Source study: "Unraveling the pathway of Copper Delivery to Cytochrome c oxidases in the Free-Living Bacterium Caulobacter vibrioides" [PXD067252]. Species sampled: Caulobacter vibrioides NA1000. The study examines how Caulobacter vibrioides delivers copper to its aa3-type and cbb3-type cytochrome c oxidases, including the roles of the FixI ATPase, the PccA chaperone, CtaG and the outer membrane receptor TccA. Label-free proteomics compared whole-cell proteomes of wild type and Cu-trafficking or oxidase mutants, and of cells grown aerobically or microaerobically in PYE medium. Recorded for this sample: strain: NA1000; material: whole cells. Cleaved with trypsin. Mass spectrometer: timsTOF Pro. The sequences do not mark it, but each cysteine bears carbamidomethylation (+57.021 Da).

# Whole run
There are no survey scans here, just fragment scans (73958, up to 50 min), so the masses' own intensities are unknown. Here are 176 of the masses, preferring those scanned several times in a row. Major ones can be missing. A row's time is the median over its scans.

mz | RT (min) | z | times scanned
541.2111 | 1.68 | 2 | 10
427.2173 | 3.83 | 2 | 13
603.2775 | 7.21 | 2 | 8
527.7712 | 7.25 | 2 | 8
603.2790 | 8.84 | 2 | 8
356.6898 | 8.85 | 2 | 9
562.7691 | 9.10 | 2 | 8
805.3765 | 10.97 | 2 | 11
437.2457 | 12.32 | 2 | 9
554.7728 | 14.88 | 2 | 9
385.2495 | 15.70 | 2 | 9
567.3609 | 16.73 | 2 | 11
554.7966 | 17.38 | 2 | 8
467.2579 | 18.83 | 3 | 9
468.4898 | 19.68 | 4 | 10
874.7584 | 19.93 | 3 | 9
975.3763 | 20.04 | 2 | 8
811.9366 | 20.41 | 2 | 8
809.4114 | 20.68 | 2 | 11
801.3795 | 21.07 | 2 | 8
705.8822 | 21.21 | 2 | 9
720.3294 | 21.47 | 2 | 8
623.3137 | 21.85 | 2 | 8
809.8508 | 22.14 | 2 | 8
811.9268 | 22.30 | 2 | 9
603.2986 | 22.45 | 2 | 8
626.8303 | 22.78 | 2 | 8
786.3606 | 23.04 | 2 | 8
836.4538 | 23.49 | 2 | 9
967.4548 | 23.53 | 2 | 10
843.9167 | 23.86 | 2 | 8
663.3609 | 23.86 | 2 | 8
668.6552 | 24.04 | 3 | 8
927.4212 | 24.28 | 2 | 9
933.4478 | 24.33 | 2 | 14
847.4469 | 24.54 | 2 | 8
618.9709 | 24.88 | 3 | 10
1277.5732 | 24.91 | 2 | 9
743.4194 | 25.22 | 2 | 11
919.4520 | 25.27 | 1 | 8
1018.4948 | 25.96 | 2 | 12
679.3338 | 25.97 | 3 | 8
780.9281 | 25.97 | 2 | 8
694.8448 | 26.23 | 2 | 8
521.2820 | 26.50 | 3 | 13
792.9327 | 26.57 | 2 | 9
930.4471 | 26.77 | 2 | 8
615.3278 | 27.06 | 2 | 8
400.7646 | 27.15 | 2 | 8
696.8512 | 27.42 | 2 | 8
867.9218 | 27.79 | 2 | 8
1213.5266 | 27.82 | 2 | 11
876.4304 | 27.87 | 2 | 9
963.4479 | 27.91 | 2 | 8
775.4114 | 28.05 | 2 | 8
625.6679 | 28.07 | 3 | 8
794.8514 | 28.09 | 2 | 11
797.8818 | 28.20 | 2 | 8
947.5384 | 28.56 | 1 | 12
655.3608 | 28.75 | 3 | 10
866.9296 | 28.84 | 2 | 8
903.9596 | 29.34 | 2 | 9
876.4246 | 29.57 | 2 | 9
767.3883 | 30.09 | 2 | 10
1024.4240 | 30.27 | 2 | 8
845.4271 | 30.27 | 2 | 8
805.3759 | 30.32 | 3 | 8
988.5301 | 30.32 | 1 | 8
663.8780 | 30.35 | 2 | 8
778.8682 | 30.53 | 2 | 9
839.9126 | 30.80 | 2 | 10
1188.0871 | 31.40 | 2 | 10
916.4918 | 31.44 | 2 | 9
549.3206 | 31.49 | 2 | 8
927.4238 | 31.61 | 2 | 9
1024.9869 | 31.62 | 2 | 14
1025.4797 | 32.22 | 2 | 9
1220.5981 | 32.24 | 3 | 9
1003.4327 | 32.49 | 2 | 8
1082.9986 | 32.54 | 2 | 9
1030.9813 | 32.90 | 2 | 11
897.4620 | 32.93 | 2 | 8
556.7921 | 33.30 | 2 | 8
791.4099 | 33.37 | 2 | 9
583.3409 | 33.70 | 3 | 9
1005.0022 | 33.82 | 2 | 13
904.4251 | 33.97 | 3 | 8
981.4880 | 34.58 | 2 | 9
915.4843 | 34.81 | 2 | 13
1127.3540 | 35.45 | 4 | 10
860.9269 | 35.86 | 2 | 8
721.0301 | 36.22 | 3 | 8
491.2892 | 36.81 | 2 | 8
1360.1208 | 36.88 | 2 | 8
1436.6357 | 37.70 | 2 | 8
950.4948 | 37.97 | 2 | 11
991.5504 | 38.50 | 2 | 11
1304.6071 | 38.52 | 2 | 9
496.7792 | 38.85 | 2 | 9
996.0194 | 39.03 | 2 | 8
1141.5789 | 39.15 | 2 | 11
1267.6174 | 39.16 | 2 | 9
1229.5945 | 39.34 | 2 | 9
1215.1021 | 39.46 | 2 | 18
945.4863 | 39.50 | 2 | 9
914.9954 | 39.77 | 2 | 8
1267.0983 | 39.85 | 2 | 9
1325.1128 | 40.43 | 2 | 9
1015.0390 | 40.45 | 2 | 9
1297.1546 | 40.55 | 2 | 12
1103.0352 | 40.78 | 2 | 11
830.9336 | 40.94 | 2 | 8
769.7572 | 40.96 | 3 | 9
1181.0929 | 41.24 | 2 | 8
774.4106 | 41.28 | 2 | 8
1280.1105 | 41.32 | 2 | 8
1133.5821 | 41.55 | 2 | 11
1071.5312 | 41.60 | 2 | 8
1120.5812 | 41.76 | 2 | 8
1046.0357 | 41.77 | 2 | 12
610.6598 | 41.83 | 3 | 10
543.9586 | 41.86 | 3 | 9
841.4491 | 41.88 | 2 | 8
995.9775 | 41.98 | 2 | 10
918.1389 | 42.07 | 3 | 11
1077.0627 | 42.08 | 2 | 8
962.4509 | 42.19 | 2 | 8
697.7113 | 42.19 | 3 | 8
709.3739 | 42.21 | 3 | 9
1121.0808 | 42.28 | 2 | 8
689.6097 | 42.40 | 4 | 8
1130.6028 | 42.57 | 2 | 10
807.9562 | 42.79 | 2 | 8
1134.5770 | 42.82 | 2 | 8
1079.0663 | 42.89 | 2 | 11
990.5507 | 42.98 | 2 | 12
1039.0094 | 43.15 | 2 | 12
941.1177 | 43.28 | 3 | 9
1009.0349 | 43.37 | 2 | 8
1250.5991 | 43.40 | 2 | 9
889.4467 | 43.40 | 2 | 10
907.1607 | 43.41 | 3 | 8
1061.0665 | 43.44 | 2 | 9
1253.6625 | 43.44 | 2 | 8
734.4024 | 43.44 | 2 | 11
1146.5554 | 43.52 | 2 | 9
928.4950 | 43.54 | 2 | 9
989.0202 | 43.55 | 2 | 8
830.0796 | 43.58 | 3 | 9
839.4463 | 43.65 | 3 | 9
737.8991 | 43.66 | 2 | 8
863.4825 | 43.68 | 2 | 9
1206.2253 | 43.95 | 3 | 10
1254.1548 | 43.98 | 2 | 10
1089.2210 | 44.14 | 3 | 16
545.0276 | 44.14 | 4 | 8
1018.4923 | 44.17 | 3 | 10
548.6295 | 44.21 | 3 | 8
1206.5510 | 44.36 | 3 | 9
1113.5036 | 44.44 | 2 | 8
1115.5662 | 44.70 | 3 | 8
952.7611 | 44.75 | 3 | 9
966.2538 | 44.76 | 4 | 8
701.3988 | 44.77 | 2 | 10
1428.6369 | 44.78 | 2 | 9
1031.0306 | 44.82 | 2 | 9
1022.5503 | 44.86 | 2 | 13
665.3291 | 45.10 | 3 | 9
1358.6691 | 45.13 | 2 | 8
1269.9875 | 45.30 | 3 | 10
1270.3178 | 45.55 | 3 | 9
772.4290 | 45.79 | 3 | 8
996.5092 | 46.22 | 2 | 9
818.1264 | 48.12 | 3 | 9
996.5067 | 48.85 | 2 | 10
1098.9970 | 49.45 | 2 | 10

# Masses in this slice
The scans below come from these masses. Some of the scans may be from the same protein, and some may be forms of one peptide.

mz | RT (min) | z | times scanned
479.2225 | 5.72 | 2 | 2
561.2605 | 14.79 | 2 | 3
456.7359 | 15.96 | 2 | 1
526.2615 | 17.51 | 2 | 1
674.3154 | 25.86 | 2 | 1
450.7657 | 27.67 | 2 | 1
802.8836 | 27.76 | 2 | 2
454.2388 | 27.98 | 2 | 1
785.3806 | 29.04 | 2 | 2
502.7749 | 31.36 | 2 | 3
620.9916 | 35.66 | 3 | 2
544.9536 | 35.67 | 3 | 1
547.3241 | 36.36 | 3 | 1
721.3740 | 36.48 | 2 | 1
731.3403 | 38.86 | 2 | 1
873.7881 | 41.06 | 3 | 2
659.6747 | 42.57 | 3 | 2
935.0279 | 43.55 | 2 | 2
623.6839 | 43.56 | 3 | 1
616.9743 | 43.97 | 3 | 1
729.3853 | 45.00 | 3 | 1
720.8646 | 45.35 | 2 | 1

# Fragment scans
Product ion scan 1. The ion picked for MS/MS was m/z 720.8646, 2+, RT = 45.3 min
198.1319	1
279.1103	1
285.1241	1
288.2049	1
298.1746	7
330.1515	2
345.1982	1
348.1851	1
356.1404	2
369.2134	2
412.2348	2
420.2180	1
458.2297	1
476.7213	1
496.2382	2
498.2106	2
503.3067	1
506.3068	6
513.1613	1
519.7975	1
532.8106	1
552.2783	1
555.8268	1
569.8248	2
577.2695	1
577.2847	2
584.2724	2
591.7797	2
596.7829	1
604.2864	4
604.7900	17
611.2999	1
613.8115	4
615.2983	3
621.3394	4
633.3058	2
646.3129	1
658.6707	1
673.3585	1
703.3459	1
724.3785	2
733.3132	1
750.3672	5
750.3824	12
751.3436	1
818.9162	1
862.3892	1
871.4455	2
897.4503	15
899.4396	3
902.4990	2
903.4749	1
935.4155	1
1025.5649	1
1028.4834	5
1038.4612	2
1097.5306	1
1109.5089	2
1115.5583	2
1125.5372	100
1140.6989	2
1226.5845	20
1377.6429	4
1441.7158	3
Proposed sequence: LTTPMFEDLFAR [99%]
From: Type-5 uracil-DNA glycosylase (CCNA_01618, A0A0H3C7W0)
Ion assignments: 1125.5372 y9 | 1226.5845 y10 | 604.7900 y10-18^2 | 897.4503 y7 | 750.3824 y6 | 298.1746 b3-18 | 506.3068 y4 | 1028.4834 y8 | 621.3394 y5 | 935.4155 b8

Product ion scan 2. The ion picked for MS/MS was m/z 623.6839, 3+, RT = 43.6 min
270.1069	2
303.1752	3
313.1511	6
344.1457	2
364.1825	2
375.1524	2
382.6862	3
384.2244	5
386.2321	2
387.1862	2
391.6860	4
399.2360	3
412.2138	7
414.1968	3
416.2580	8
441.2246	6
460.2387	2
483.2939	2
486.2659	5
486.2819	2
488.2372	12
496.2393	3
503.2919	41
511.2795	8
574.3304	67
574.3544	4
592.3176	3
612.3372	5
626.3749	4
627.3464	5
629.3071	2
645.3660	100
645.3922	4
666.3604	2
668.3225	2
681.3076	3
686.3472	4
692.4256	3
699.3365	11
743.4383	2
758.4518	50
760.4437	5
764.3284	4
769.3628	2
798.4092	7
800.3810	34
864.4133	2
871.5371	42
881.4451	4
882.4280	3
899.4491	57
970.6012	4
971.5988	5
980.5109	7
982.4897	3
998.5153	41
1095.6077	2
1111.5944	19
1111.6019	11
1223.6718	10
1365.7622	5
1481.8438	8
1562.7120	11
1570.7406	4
Proposed sequence: LSADTPTNVVLLAASIQR [99%]
From: Potassium binding protein Kbp (CCNA_02779, A0A0H3C9Z0)
Ion assignments: 645.3660 y6 | 574.3304 y5 | 899.4491 b9 | 758.4518 y7 | 871.5371 y8 | 998.5153 b10 | 503.2919 y4 | 800.3810 b8 | 488.2372 b5 | 1111.6019 b11 | 416.2580 y3 | 980.5109 b10-18 | 313.1511 int. PTN | 627.3464 y6-18 | 486.2659 y4-17 | 881.4451 b9-18 | 686.3472 b7 | 970.6012 y9 | 882.4280 b9-17 | 303.1752 y2 | 399.2360 y3-17 | 414.1968 int. TPTN | 460.2387 a5 | 668.3225 b7-18 | 375.1524 int. SADT | 387.1862 b4

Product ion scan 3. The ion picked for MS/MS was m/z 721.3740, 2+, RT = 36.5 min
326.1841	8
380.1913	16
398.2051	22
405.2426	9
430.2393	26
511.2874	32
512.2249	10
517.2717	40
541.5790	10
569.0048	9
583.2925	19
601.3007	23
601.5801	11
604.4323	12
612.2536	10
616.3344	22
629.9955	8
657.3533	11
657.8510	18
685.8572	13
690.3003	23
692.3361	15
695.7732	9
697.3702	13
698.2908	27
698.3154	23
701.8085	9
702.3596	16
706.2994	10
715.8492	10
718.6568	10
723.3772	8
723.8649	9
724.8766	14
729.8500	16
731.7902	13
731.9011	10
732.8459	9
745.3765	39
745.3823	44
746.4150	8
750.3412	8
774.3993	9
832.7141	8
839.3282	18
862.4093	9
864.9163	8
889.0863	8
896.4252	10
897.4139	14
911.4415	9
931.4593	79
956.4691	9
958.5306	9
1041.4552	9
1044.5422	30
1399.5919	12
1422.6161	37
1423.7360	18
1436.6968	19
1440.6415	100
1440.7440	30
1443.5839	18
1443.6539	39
Proposed sequence: AGPTALWEVSPSAR [99%]
From: Potassium binding protein Kbp (CCNA_02779, A0A0H3C9Z0)
Ion assignments: 931.4593 y8 | 745.3823 y7 | 517.2717 y5 | 511.2874 b6 | 1044.5422 y9 | 430.2393 y4 | 616.3344 y6 | 398.2051 b5 | 380.1913 b5-18 | 697.3702 b7 | 685.8572 y13^2 | 657.3533 y12^2

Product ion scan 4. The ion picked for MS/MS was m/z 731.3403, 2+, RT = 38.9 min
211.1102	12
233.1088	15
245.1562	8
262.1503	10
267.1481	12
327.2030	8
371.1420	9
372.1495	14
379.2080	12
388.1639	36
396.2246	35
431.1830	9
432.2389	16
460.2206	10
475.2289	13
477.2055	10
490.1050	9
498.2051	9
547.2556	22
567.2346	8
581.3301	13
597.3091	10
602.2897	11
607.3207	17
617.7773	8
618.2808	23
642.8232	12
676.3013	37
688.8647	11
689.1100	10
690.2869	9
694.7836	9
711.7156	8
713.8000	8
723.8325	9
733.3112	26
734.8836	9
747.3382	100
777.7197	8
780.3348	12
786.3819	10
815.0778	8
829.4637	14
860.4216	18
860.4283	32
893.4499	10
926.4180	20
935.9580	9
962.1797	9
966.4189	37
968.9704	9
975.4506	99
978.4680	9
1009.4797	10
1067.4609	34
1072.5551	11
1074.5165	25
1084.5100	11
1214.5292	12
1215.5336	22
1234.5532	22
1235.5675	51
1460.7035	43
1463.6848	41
Proposed sequence: NICVDLAEDAWR [99%]
From: Potassium binding protein Kbp (CCNA_02779, A0A0H3C9Z0)
Ion assignments: 747.3382 y6 | 975.4506 y8 | 676.3013 y5 | 388.1639 b3 | 860.4283 y7 | 1074.5165 y9 | 1234.5532 y10 | 547.2556 y4 | 432.2389 y3 | 211.1102 b2-17 | 786.3819 b7 | 371.1420 b3-17 | 617.7773 y10^2

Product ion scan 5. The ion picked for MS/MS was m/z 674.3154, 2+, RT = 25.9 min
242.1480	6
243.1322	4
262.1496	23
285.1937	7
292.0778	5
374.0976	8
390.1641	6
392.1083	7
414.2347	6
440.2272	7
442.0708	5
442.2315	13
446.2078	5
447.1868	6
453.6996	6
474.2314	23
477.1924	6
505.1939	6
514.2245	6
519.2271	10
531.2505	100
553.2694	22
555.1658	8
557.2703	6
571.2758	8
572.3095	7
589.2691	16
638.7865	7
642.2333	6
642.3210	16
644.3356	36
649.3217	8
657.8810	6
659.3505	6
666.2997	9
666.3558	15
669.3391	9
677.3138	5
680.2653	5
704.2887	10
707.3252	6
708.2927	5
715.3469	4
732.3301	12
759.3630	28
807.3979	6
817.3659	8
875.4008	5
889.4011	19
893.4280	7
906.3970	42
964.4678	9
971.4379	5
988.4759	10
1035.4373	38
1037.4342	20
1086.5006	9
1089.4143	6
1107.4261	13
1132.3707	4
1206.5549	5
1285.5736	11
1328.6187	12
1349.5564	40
Proposed sequence: AAGLEM[Oxidation]DIGPDSR [99%]
From: Potassium binding protein Kbp (CCNA_02779, A0A0H3C9Z0)
Ion assignments: 531.2505 y5 | 906.3970 y8 | 1035.4373 y9 | 644.3356 y6 | 759.3630 y7 | 262.1496 y2 | 474.2314 y4 | 589.2691 b6 | 442.2315 b5 | 704.2887 b7 | 817.3659 b8 | 374.0976 int. EM[Oxidation]D-18 | 638.7865 y12^2 | 392.1083 int. EM[Oxidation]D | 414.2347 a5 | 505.1939 int. LEM[Oxidation]D | 447.1868 int. GLEM[Oxidation] | 242.1480 int. AGL | 453.6996 y8^2 | 514.2245 y5-17 | 971.4379 b10 | 243.1322 int. LE

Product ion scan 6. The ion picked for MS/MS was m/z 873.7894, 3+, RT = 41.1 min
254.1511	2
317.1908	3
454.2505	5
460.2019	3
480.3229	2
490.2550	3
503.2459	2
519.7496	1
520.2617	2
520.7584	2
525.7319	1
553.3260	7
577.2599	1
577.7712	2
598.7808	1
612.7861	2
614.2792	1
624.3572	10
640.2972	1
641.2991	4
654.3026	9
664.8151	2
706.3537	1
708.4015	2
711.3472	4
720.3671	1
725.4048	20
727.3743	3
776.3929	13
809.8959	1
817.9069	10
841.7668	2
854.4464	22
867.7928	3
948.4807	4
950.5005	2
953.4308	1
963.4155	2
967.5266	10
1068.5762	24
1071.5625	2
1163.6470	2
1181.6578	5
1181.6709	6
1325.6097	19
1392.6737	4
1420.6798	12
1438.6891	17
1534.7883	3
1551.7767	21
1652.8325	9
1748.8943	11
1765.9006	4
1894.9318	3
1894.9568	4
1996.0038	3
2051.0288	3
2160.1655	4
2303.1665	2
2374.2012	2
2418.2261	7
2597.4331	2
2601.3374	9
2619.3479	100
Proposed sequence: VTGSDAHDRVDATIITLETAVHAAR [99%]
From: Host cell attachment protein (CCNA_02604, A0A0H3CAZ2)
Ion assignments: 2619.3479 prec | 1068.5762 y10 | 854.4464 y8 | 1551.7767 b15 | 725.4048 y7 | 1325.6097 b13 | 1438.6891 b14 | 776.3929 b15^2 | 1420.6798 b14-18 | 1748.8943 b17-17 | 967.5266 y9 | 817.9069 b16-18^2 | 624.3572 y6 | 654.3026 b13-18^2 | 1652.8325 b16 | 553.3260 y5 | 454.2505 y4 | 1181.6578 y11 | 1894.9568 b18 | 2160.1655 y20 | 711.3472 b14-17^2 | 1765.9006 b17 | 1996.0038 b19 | 317.1908 y3 | 460.2019 b5 | 867.7928 prec-18^3 | 612.7861 b12^2 | 1163.6470 y11-18 | 2374.2012 b23 | 950.5005 y9-17 | 1071.5625 y20-18^2 | 2303.1665 b22 | 519.7496 b10^2 | 577.2599 b11^2

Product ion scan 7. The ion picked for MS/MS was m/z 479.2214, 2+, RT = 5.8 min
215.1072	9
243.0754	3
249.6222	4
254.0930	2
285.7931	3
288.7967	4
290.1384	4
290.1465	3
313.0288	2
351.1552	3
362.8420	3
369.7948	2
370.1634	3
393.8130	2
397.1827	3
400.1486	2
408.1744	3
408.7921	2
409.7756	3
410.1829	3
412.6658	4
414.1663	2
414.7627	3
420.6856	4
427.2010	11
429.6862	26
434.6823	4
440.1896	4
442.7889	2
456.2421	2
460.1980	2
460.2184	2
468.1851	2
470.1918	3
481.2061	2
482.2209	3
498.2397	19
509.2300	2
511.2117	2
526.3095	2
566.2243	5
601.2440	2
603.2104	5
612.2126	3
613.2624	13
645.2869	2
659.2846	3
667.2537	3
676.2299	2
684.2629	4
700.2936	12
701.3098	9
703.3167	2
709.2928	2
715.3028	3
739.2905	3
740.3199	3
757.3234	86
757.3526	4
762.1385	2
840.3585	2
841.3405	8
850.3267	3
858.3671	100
Proposed sequence: VTGSDAHDR [99%]
From: Host cell attachment protein (CCNA_02604, A0A0H3CAZ2)
Ion assignments: 858.3671 y8 | 757.3234 y7 | 429.6862 y8^2 | 498.2397 y4 | 613.2624 y5 | 700.2936 y6 | 427.2010 y3 | 841.3405 y8-17 | 249.6222 y4^2 | 420.6856 y8-18^2 | 290.1465 y2 | 370.1634 y7-18^2 | 410.1829 y3-17 | 460.1980 b5 | 840.3585 y8-18 | 481.2061 y4-17

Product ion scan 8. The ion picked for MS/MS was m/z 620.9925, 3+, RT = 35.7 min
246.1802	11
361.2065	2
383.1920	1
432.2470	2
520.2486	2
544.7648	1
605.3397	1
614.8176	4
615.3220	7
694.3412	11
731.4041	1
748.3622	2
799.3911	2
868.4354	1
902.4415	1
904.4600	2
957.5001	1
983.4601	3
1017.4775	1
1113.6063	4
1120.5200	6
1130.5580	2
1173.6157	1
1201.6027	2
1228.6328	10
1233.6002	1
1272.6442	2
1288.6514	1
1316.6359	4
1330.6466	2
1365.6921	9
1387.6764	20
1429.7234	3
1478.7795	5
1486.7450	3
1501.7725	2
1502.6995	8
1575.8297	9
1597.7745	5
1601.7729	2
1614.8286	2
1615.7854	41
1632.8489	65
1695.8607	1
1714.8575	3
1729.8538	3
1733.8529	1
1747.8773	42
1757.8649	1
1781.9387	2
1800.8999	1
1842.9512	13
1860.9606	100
Proposed sequence: IDGPLHDRPEWLADVK [99%]
From: Host cell attachment protein (CCNA_02604, A0A0H3CAZ2)
Ion assignments: 1860.9606 prec | 1632.8489 y14 | 1747.8773 y15 | 1615.7854 b14 | 246.1802 y2 | 1228.6328 y10 | 1365.6921 y11 | 1575.8297 y13 | 615.3220 prec-17^3 | 1597.7745 b14-18 | 1478.7795 y12 | 1316.6359 b11 | 614.8176 y10^2 | 1113.6063 y9 | 1429.7234 b12 | 1729.8538 y15-18 | 1714.8575 b15 | 799.3911 b14-18^2 | 1614.8286 y14-18 | 432.2470 y4 | 904.4600 b8 | 1130.5580 b10 | 748.3622 b7 | 361.2065 y3 | 383.1920 b4 | 1288.6514 a11 | 731.4041 y6 | 957.5001 y8

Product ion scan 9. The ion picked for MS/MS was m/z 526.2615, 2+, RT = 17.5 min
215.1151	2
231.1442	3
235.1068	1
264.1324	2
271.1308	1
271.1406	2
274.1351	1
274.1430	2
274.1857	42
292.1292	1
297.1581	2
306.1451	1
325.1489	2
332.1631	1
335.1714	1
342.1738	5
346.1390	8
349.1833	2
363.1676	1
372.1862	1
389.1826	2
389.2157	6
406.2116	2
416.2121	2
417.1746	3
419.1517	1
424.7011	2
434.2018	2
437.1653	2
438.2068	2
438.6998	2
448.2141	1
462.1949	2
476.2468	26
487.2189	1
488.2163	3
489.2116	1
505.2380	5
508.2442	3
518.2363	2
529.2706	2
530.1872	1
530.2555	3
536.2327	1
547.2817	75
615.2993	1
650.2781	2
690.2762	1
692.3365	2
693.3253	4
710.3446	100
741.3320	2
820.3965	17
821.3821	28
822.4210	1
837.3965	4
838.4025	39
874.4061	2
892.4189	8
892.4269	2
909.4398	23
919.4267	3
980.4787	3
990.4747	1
Proposed sequence: AAAQYASDVR [99%]
From: 3-methyl-2-oxobutanoate hydroxymethyltransferase (panB, B8GVL8)
Ion assignments: 710.3446 y6 | 547.2817 y5 | 274.1857 y2 | 838.4025 y7 | 821.3821 y7-17 | 476.2468 y4 | 909.4398 y8 | 820.3965 y7-18 | 892.4189 y8-17 | 389.2157 y3 | 342.1738 b4 | 505.2380 b5 | 693.3253 y6-17 | 980.4787 y9 | 530.2555 y5-17 | 488.2163 b5-17 | 271.1406 int. AAQ | 264.1324 int. QY-28 | 529.2706 y5-18 | 325.1489 b4-17 | 434.2018 int. AAQY | 692.3365 y6-18 | 274.1430 y5^2 | 437.1653 int. YASD | 235.1068 int. YA | 363.1676 int. AQY | 372.1862 y3-17 | 292.1292 int. QY

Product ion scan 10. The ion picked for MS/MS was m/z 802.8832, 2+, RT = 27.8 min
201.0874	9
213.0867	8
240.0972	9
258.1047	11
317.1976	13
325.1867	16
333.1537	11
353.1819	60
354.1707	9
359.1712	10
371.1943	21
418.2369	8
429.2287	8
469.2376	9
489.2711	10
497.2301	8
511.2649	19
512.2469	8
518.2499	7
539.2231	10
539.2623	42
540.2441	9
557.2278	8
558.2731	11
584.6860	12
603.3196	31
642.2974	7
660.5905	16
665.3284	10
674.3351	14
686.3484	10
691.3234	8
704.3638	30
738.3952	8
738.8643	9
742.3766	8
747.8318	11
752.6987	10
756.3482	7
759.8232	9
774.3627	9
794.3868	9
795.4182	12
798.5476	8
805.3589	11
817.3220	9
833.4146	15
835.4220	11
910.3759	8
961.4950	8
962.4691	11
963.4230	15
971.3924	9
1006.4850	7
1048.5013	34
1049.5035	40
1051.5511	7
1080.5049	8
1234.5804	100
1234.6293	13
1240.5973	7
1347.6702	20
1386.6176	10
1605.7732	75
Proposed sequence: EQLWSQETNATAAR [99%]
From: Uncharacterized protein (CCNA_00756, A0A0H3C6J0)
Ion assignments: 1234.5804 y11 | 353.1819 b3-18 | 539.2623 b4-18 | 1049.5035 y10 isotope | 1048.5013 y10 | 603.3196 y6 | 704.3638 y7 | 371.1943 b3 | 1347.6702 y12 | 833.4146 y8 | 674.3351 y12^2 | 317.1976 y3 | 258.1047 b2 | 489.2711 y5 | 686.3484 y7-18 | 665.3284 y12-18^2 | 794.3868 prec-17^2 | 354.1707 b3-17 | 240.0972 b2-18 | 540.2441 b4-17 | 418.2369 y4

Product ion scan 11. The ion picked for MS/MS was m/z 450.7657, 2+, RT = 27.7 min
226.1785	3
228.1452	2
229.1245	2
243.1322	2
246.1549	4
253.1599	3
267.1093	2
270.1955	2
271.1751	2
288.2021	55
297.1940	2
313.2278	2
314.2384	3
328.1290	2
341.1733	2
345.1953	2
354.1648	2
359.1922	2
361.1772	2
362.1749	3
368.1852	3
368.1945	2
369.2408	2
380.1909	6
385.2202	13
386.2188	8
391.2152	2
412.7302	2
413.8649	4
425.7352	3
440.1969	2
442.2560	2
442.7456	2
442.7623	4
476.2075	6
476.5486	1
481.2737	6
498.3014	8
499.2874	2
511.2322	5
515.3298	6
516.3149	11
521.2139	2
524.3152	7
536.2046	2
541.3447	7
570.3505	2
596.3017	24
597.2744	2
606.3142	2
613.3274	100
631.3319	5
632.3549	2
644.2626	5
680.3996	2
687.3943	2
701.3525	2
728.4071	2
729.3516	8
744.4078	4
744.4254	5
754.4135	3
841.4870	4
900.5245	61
Proposed sequence: RIDLDIR [95%]
From: ABC transporter ATP-binding protein (CCNA_03483, A0A0H3CCD9)
Ion assignments: 613.3274 b5 | 900.5245 prec | 288.2021 y2 | 596.3017 b5-17 | 385.2202 b3 | 516.3149 y4 | 498.3014 b4 | 481.2737 b4-17 | 631.3319 y5 | 744.4254 y6 | 442.2560 prec-17^2 | 270.1955 b2 | 499.2874 y4-17 | 271.1751 y2-17 | 368.1945 b3-17

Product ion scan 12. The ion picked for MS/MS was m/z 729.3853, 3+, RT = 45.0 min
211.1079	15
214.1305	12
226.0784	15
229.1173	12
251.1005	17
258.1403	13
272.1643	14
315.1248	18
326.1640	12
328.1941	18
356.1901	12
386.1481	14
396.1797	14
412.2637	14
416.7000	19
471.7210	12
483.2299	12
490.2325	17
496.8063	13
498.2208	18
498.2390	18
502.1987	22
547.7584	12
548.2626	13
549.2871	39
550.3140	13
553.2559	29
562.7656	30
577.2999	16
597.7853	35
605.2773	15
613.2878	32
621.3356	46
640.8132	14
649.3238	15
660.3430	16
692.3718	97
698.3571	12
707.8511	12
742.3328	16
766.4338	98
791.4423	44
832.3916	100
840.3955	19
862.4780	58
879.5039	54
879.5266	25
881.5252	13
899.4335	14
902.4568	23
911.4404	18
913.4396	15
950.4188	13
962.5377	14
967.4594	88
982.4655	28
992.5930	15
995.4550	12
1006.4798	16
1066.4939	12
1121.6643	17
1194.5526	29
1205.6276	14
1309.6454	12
Proposed sequence: TGRPFTGDYAGALLYETLIK [90%]
From: Type-5 uracil-DNA glycosylase (CCNA_01618, A0A0H3C7W0)
Ion assignments: 832.3916 b8 | 766.4338 y6 | 967.4594 a9 | 862.4780 y7-17 | 597.7853 b12^2 | 553.2559 b11-18^2 | 1194.5526 b12 | 879.5266 y7 | 416.7000 b8^2 | 498.2390 b9^2 | 660.3430 b6 | 992.5930 y8 | 496.8063 y8^2 | 1066.4939 b10 | 995.4550 b9

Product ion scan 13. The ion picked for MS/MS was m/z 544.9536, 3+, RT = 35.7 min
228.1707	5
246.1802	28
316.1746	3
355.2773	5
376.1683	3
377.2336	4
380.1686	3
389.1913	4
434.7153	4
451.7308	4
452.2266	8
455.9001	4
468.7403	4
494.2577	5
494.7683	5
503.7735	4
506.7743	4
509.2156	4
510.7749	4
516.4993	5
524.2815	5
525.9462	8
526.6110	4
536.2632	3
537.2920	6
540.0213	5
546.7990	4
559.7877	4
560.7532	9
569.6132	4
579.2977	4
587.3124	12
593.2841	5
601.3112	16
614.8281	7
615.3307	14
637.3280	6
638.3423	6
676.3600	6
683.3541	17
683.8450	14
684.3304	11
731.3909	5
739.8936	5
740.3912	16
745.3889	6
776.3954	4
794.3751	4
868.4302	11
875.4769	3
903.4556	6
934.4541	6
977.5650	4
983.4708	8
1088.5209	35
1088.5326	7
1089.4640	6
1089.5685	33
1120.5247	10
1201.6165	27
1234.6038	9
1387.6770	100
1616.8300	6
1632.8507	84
Compared with scan 8, the neutral mass is about 228.12 Da lighter. Shared peaks include that scan's y2 and y10^2. Shifted by that mass: scan 8's b11 to 1088.5326 (b9 here), b12 to 1201.6165 (b10 here), b14 to 1387.6770 (b12 here).
Proposed sequence: GPLHDRPEWLADVK [99%]
From: Host cell attachment protein (CCNA_02604, A0A0H3CAZ2)
Ion assignments: 1387.6770 b12 | 1632.8507 prec | 246.1802 y2 | 1201.6165 b10 | 683.3541 y11^2 | 601.3112 b10^2 | 525.9462 y13^3 | 614.8281 y10^2 | 1088.5326 b9 | 676.3600 b6 | 731.3909 y12-17^2 | 739.8936 y12^2 | 228.1707 y2-18 | 451.7308 b8^2 | 536.2632 b9-17^2

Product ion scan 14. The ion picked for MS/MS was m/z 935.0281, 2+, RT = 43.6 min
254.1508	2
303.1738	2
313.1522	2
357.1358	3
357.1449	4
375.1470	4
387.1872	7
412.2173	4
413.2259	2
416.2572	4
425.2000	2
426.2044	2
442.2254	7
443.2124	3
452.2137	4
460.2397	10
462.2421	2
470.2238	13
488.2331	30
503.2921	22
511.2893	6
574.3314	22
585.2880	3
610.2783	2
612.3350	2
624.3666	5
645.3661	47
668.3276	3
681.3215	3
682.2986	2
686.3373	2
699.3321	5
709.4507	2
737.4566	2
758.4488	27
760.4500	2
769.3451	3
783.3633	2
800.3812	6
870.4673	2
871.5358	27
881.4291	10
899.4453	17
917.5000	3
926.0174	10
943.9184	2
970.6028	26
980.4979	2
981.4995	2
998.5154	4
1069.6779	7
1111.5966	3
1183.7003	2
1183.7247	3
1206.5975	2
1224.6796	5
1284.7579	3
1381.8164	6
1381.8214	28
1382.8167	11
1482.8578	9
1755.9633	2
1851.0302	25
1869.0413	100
The same neutral mass as scan 2, at another charge and at about the same time. Shared peaks include that scan's y2, y3, y4, y5, y6, y7, y8 and y9.
Proposed sequence: LSADTPTNVVLLAASIQR [99%]
From: Potassium binding protein Kbp (CCNA_02779, A0A0H3C9Z0)
Ion assignments: 1869.0413 prec | 645.3661 y6 | 488.2331 b5 | 758.4488 y7 | 871.5358 y8 | 970.6028 y9 | 503.2921 y4 | 574.3314 y5 | 899.4453 b9 | 470.2238 b5-18 | 881.4291 b9-18 | 926.0174 prec-18^2 | 460.2397 a5 | 1482.8578 y14 | 1069.6779 y10 | 387.1872 b4 | 1381.8164 y13 | 800.3812 b8 | 511.2893 int. PTNVV | 1224.6796 b12 | 624.3666 int. PTNVVL | 412.2173 int. PTNV | 416.2572 y3 | 998.5154 b10 | 585.2880 b6 | 668.3276 b7-18 | 1183.7247 y11 | 1111.5966 b11 | 1284.7579 y12 | 686.3373 b7 | 1755.9633 y17 | 981.4995 b10-17 | 303.1738 y2 | 980.4979 b10-18 | 254.1508 b3-18 | 313.1522 int. PTN | 783.3633 b8-17

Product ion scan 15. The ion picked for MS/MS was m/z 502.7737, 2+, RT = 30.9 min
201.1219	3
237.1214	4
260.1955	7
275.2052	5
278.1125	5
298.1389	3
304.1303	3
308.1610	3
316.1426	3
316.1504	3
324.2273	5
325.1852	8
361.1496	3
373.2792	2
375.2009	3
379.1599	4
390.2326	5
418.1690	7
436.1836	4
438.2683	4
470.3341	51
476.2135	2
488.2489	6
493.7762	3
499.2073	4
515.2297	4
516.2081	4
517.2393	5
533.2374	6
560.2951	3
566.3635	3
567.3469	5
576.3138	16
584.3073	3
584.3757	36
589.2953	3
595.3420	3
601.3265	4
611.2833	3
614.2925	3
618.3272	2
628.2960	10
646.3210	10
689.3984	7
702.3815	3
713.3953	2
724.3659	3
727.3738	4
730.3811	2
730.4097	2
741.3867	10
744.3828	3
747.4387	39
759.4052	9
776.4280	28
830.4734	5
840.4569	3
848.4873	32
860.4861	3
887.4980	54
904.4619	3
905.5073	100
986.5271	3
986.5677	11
Proposed sequence: DLSLWDKK [90%]
From: ABC transporter ATP-binding protein (CCNA_03483, A0A0H3CCD9)
Ion assignments: 776.4280 y6 | 576.3138 y4 | 759.4052 y6-17 | 689.3984 y5 | 390.2326 y3 | 275.2052 y2 | 298.1389 b3-18 | 316.1504 b3 | 201.1219 a2
Likely also present: VGTYNPLLK, 2+, precursor 502.79. Ions: 260.1955 y2 | 373.2792 y3 | 470.3341 y4 | 584.3757 y5 | 747.4387 y6 | 848.4873 y7 | 905.5073 y8

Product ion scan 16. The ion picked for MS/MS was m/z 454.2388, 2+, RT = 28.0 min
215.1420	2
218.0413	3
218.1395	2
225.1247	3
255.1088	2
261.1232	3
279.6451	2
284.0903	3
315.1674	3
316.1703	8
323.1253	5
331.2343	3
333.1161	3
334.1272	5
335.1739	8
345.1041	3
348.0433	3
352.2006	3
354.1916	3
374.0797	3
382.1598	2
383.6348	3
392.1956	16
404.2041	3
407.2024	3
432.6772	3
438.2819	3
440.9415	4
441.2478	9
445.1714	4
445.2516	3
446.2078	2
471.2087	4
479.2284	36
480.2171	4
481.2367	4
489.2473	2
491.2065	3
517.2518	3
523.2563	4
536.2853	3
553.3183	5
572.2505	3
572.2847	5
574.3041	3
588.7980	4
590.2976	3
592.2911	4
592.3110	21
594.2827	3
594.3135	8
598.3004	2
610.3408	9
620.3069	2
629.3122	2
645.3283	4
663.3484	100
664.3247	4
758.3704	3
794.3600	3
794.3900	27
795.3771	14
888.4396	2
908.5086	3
Proposed sequence: IMALSGGMK [99%]
From: ABC transporter ATP-binding protein (CCNA_03483, A0A0H3CCD9)
Ion assignments: 663.3484 y7 | 479.2284 y5 | 794.3900 y8 | 592.3110 y6 | 392.1956 y4 | 335.1739 y3 | 316.1703 b3 | 261.1232 y2-17 | 574.3041 y6-18 | 315.1674 int. LSGG

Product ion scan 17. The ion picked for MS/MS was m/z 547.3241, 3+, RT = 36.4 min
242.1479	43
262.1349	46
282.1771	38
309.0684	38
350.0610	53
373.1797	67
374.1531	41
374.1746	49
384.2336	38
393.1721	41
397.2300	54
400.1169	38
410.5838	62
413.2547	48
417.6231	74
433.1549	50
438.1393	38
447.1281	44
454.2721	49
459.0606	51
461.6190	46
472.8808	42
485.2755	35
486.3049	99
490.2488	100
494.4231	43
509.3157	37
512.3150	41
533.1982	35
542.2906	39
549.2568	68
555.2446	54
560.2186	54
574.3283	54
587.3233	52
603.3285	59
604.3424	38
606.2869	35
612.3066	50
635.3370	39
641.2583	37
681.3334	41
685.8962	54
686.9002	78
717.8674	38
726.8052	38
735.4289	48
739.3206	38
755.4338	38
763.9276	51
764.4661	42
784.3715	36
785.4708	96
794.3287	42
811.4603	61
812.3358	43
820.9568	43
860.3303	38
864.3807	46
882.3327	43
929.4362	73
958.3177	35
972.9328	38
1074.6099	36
Proposed sequence: IGVINKGEIILVEDK [90%]
From: ABC transporter ATP-binding protein (CCNA_03483, A0A0H3CCD9)
Ion assignments: 490.2488 y4 | 811.4603 b8 | 603.3285 y5 | 685.8962 y12^2 | 397.2300 b8-18^2 | 763.9276 y14^2 | 454.2721 b9-17^2 | 735.4289 y13^2 | 262.1349 y2 | 374.1531 y3-17 | 755.4338 y14-17^2

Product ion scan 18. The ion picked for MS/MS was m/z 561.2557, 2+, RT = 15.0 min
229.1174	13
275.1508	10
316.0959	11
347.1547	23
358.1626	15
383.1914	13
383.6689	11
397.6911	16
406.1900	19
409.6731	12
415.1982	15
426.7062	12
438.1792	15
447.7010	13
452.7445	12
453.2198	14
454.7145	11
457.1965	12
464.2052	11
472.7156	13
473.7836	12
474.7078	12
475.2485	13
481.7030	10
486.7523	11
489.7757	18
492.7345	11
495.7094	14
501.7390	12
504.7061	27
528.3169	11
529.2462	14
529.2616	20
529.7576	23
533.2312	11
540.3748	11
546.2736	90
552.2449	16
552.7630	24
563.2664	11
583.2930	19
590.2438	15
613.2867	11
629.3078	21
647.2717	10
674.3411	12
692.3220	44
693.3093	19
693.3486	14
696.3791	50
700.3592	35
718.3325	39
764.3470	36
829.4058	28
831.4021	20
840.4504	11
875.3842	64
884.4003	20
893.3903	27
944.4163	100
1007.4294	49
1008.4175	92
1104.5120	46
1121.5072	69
Proposed sequence: IDEAM[Oxidation]AHYR [99%]
From: Potassium binding protein Kbp (CCNA_02779, A0A0H3C9Z0)
Ion assignments: 944.4163 y8-64 | 1008.4175 y8 | 546.2736 y4 | 1121.5072 prec | 875.3842 y7-18 | 764.3470 y6 | 504.7061 y8^2 | 893.3903 y7 | 347.1547 y5^2 | 693.3093 y5 | 552.2449 prec-18^2 | 358.1626 b3 | 529.2462 y4-17 | 495.7094 y8-18^2 | 472.7156 y8-64^2 | 229.1174 b2 | 475.2485 y3 | 383.6689 b7-18^2 | 647.2717 b6

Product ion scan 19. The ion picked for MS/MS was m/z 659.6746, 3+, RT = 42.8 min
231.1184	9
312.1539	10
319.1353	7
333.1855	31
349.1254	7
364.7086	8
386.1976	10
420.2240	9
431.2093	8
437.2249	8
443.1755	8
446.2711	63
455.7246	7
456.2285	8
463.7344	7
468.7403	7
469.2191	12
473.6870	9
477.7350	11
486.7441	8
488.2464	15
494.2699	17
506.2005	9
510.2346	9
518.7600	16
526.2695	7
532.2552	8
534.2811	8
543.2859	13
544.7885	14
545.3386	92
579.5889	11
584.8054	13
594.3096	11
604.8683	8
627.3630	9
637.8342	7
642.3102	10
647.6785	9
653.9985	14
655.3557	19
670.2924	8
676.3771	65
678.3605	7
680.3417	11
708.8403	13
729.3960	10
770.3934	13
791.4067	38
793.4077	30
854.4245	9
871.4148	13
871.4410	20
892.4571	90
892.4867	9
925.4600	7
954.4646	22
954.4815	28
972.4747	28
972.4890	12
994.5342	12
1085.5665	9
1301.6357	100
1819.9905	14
Proposed sequence: KHEFLDTTLTDMVLSAR [99%]
From: Potassium binding protein Kbp (CCNA_02779, A0A0H3C9Z0)
Ion assignments: 1301.6357 b11 | 545.3386 y5 | 892.4571 y8 | 676.3771 y6 | 446.2711 y4 | 791.4067 y7 | 333.1855 y3 | 972.4747 b8 | 954.4646 b8-18 | 871.4410 b7 | 655.3557 b5 | 494.2699 y9-18^2 | 544.7885 y10-18^2 | 653.9985 prec-17^3 | 584.8054 b10-18^2 | 770.3934 b6 | 543.2859 b9^2 | 477.7350 b8-18^2 | 642.3102 b11-18^2 | 627.3630 a5 | 1085.5665 b9 | 486.7441 b8^2 | 534.2811 b9-18^2

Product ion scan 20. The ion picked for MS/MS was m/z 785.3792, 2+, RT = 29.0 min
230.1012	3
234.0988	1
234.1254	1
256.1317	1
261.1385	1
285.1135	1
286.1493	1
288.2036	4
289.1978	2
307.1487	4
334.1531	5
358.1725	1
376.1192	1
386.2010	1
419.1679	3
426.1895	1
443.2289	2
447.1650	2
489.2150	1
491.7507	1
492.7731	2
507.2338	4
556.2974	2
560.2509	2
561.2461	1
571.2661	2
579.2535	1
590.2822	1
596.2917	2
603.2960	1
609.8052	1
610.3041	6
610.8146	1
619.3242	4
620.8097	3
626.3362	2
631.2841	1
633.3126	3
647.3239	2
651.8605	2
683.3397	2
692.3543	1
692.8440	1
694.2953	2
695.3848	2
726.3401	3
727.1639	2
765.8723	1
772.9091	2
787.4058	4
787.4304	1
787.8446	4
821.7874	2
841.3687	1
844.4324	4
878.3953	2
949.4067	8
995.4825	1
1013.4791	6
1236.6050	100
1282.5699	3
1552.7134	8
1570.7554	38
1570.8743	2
Proposed sequence: WFPGTHGGVGGGGDIR [90%]
From: Potassium binding protein Kbp (CCNA_02779, A0A0H3C9Z0)
Ion assignments: 1236.6050 y14 | 610.3041 y14-17^2 | 334.1531 b2 | 507.2338 int. PGTHGG | 288.2036 y2 | 844.4324 y10 | 787.4058 y9 | 726.3401 b6 | 1282.5699 b14 | 683.3397 y15-18^2 | 571.2661 b5-18 | 443.2289 y4-17 | 609.8052 y14-18^2 | 256.1317 int. PGT | 386.2010 y3-17 | 692.3543 y15^2

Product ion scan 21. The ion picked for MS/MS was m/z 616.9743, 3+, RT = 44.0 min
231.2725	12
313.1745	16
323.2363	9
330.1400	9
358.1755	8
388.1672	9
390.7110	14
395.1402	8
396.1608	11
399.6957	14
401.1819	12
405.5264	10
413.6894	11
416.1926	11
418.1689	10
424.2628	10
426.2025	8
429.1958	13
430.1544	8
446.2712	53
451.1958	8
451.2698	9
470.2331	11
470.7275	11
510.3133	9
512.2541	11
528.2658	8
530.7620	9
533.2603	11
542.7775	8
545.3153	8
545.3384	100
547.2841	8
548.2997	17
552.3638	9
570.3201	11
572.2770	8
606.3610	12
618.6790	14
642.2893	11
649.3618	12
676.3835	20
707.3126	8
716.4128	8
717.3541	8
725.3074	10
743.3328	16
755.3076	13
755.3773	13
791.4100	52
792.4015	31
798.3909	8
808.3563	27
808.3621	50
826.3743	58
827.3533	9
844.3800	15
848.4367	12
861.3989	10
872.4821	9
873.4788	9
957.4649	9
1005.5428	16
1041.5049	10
Against scan 19, this peptide measures about 128.10 Da lighter. Recurring here: that scan's y4, y5, y6 and y7. Shifted by that mass: scan 19's b6 to 642.2893 (b5 here), b7 to 743.3328 (b6 here), b8 to 844.3800 (b7 here), b9 to 957.4649 (b8 here).
Proposed sequence: HEFLDTTLTDMVLSAR [99%]
From: Potassium binding protein Kbp (CCNA_02779, A0A0H3C9Z0)
Ion assignments: 545.3384 y5 | 826.3743 b7-18 | 446.2712 y4 | 791.4100 y7 | 676.3835 y6 | 743.3328 b6 | 1005.5428 y9 | 844.3800 b7 | 413.6894 b7-18^2 | 642.2893 b5 | 470.2331 b8-18^2 | 396.1608 b3-18 | 957.4649 b8

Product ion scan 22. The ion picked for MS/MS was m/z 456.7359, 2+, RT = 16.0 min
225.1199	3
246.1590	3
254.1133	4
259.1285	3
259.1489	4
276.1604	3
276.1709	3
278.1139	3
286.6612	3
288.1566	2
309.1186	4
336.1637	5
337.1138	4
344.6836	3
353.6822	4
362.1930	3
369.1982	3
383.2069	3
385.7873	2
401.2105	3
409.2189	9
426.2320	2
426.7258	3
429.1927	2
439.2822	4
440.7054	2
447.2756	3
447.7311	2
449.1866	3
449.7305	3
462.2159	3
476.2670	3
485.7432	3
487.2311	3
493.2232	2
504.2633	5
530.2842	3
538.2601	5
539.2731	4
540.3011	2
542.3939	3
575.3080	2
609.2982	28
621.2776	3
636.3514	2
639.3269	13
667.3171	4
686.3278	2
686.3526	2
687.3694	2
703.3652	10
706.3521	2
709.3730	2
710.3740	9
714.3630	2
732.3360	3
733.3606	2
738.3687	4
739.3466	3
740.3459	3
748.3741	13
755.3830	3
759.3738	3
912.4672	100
Proposed sequence: FRAEYAR [99%]
From: Potassium binding protein Kbp (CCNA_02779, A0A0H3C9Z0)
Ion assignments: 912.4672 prec | 609.2982 y5 | 748.3741 y6-17 | 639.3269 a5 | 409.2189 y3 | 538.2601 y4 | 504.2633 b4 | 667.3171 b5 | 738.3687 b6 | 246.1590 y2 | 476.2670 a4 | 487.2311 b4-17 | 383.2069 y6^2 | 447.7311 prec-18^2

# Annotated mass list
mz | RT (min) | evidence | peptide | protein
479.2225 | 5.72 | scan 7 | VTGSDAHDR | Host cell attachment protein (A0A0H3CAZ2)
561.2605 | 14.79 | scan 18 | IDEAM[Oxidation]AHYR | Potassium binding protein Kbp (A0A0H3C9Z0)
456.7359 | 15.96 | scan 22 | FRAEYAR | Potassium binding protein Kbp (A0A0H3C9Z0)
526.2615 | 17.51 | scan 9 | AAAQYASDVR | panB
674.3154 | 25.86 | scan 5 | AAGLEM[Oxidation]DIGPDSR | Potassium binding protein Kbp (A0A0H3C9Z0)
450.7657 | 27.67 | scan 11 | RIDLDIR | ABC transporter ATP-binding protein (A0A0H3CCD9)
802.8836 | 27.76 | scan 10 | EQLWSQETNATAAR | Uncharacterized protein (A0A0H3C6J0)
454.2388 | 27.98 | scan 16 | IMALSGGMK | ABC transporter ATP-binding protein (A0A0H3CCD9)
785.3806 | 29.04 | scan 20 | WFPGTHGGVGGGGDIR | Potassium binding protein Kbp (A0A0H3C9Z0)
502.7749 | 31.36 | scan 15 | DLSLWDKK | ABC transporter ATP-binding protein (A0A0H3CCD9)
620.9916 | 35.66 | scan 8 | IDGPLHDRPEWLADVK | Host cell attachment protein (A0A0H3CAZ2)
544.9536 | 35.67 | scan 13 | GPLHDRPEWLADVK | Host cell attachment protein (A0A0H3CAZ2)
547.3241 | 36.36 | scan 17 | IGVINKGEIILVEDK | ABC transporter ATP-binding protein (A0A0H3CCD9)
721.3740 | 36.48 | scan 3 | AGPTALWEVSPSAR | Potassium binding protein Kbp (A0A0H3C9Z0)
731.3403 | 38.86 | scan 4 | NICVDLAEDAWR | Potassium binding protein Kbp (A0A0H3C9Z0)
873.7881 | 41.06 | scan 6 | VTGSDAHDRVDATIITLETAVHAAR | Host cell attachment protein (A0A0H3CAZ2)
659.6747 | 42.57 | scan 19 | KHEFLDTTLTDMVLSAR | Potassium binding protein Kbp (A0A0H3C9Z0)
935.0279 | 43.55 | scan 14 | LSADTPTNVVLLAASIQR | Potassium binding protein Kbp (A0A0H3C9Z0)
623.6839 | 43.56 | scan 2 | LSADTPTNVVLLAASIQR | Potassium binding protein Kbp (A0A0H3C9Z0)
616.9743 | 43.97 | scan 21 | HEFLDTTLTDMVLSAR | Potassium binding protein Kbp (A0A0H3C9Z0)
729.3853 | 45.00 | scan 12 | TGRPFTGDYAGALLYETLIK | Type-5 uracil-DNA glycosylase (A0A0H3C7W0)
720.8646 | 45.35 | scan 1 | LTTPMFEDLFAR | Type-5 uracil-DNA glycosylase (A0A0H3C7W0)

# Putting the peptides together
- Scans 1 and 12: 2 peptides of Type-5 uracil-DNA glycosylase (CCNA_01618, A0A0H3C7W0). These scans cover residues 72-91 and 205-216 of its 225 residues.
- Scans 2, 3, 4, 5, 14, 18, 19, 20, 21 and 22: 9 peptides of Potassium binding protein Kbp (CCNA_02779, A0A0H3C9Z0). These scans cover residues 15-32, 119-127, 143-161, 205-221, 263-278, 294-306 and 337-350 of its 454 residues.
- Scans 6, 7, 8 and 13: 4 peptides of Host cell attachment protein (CCNA_02604, A0A0H3CAZ2). These scans cover residues 25-40 and 109-133 of its 138 residues.
- Scans 11, 15, 16 and 17: 4 peptides of ABC transporter ATP-binding protein (CCNA_03483, A0A0H3CCD9). These scans cover residues 29-35, 127-134, 138-146 and 210-224 of its 314 residues.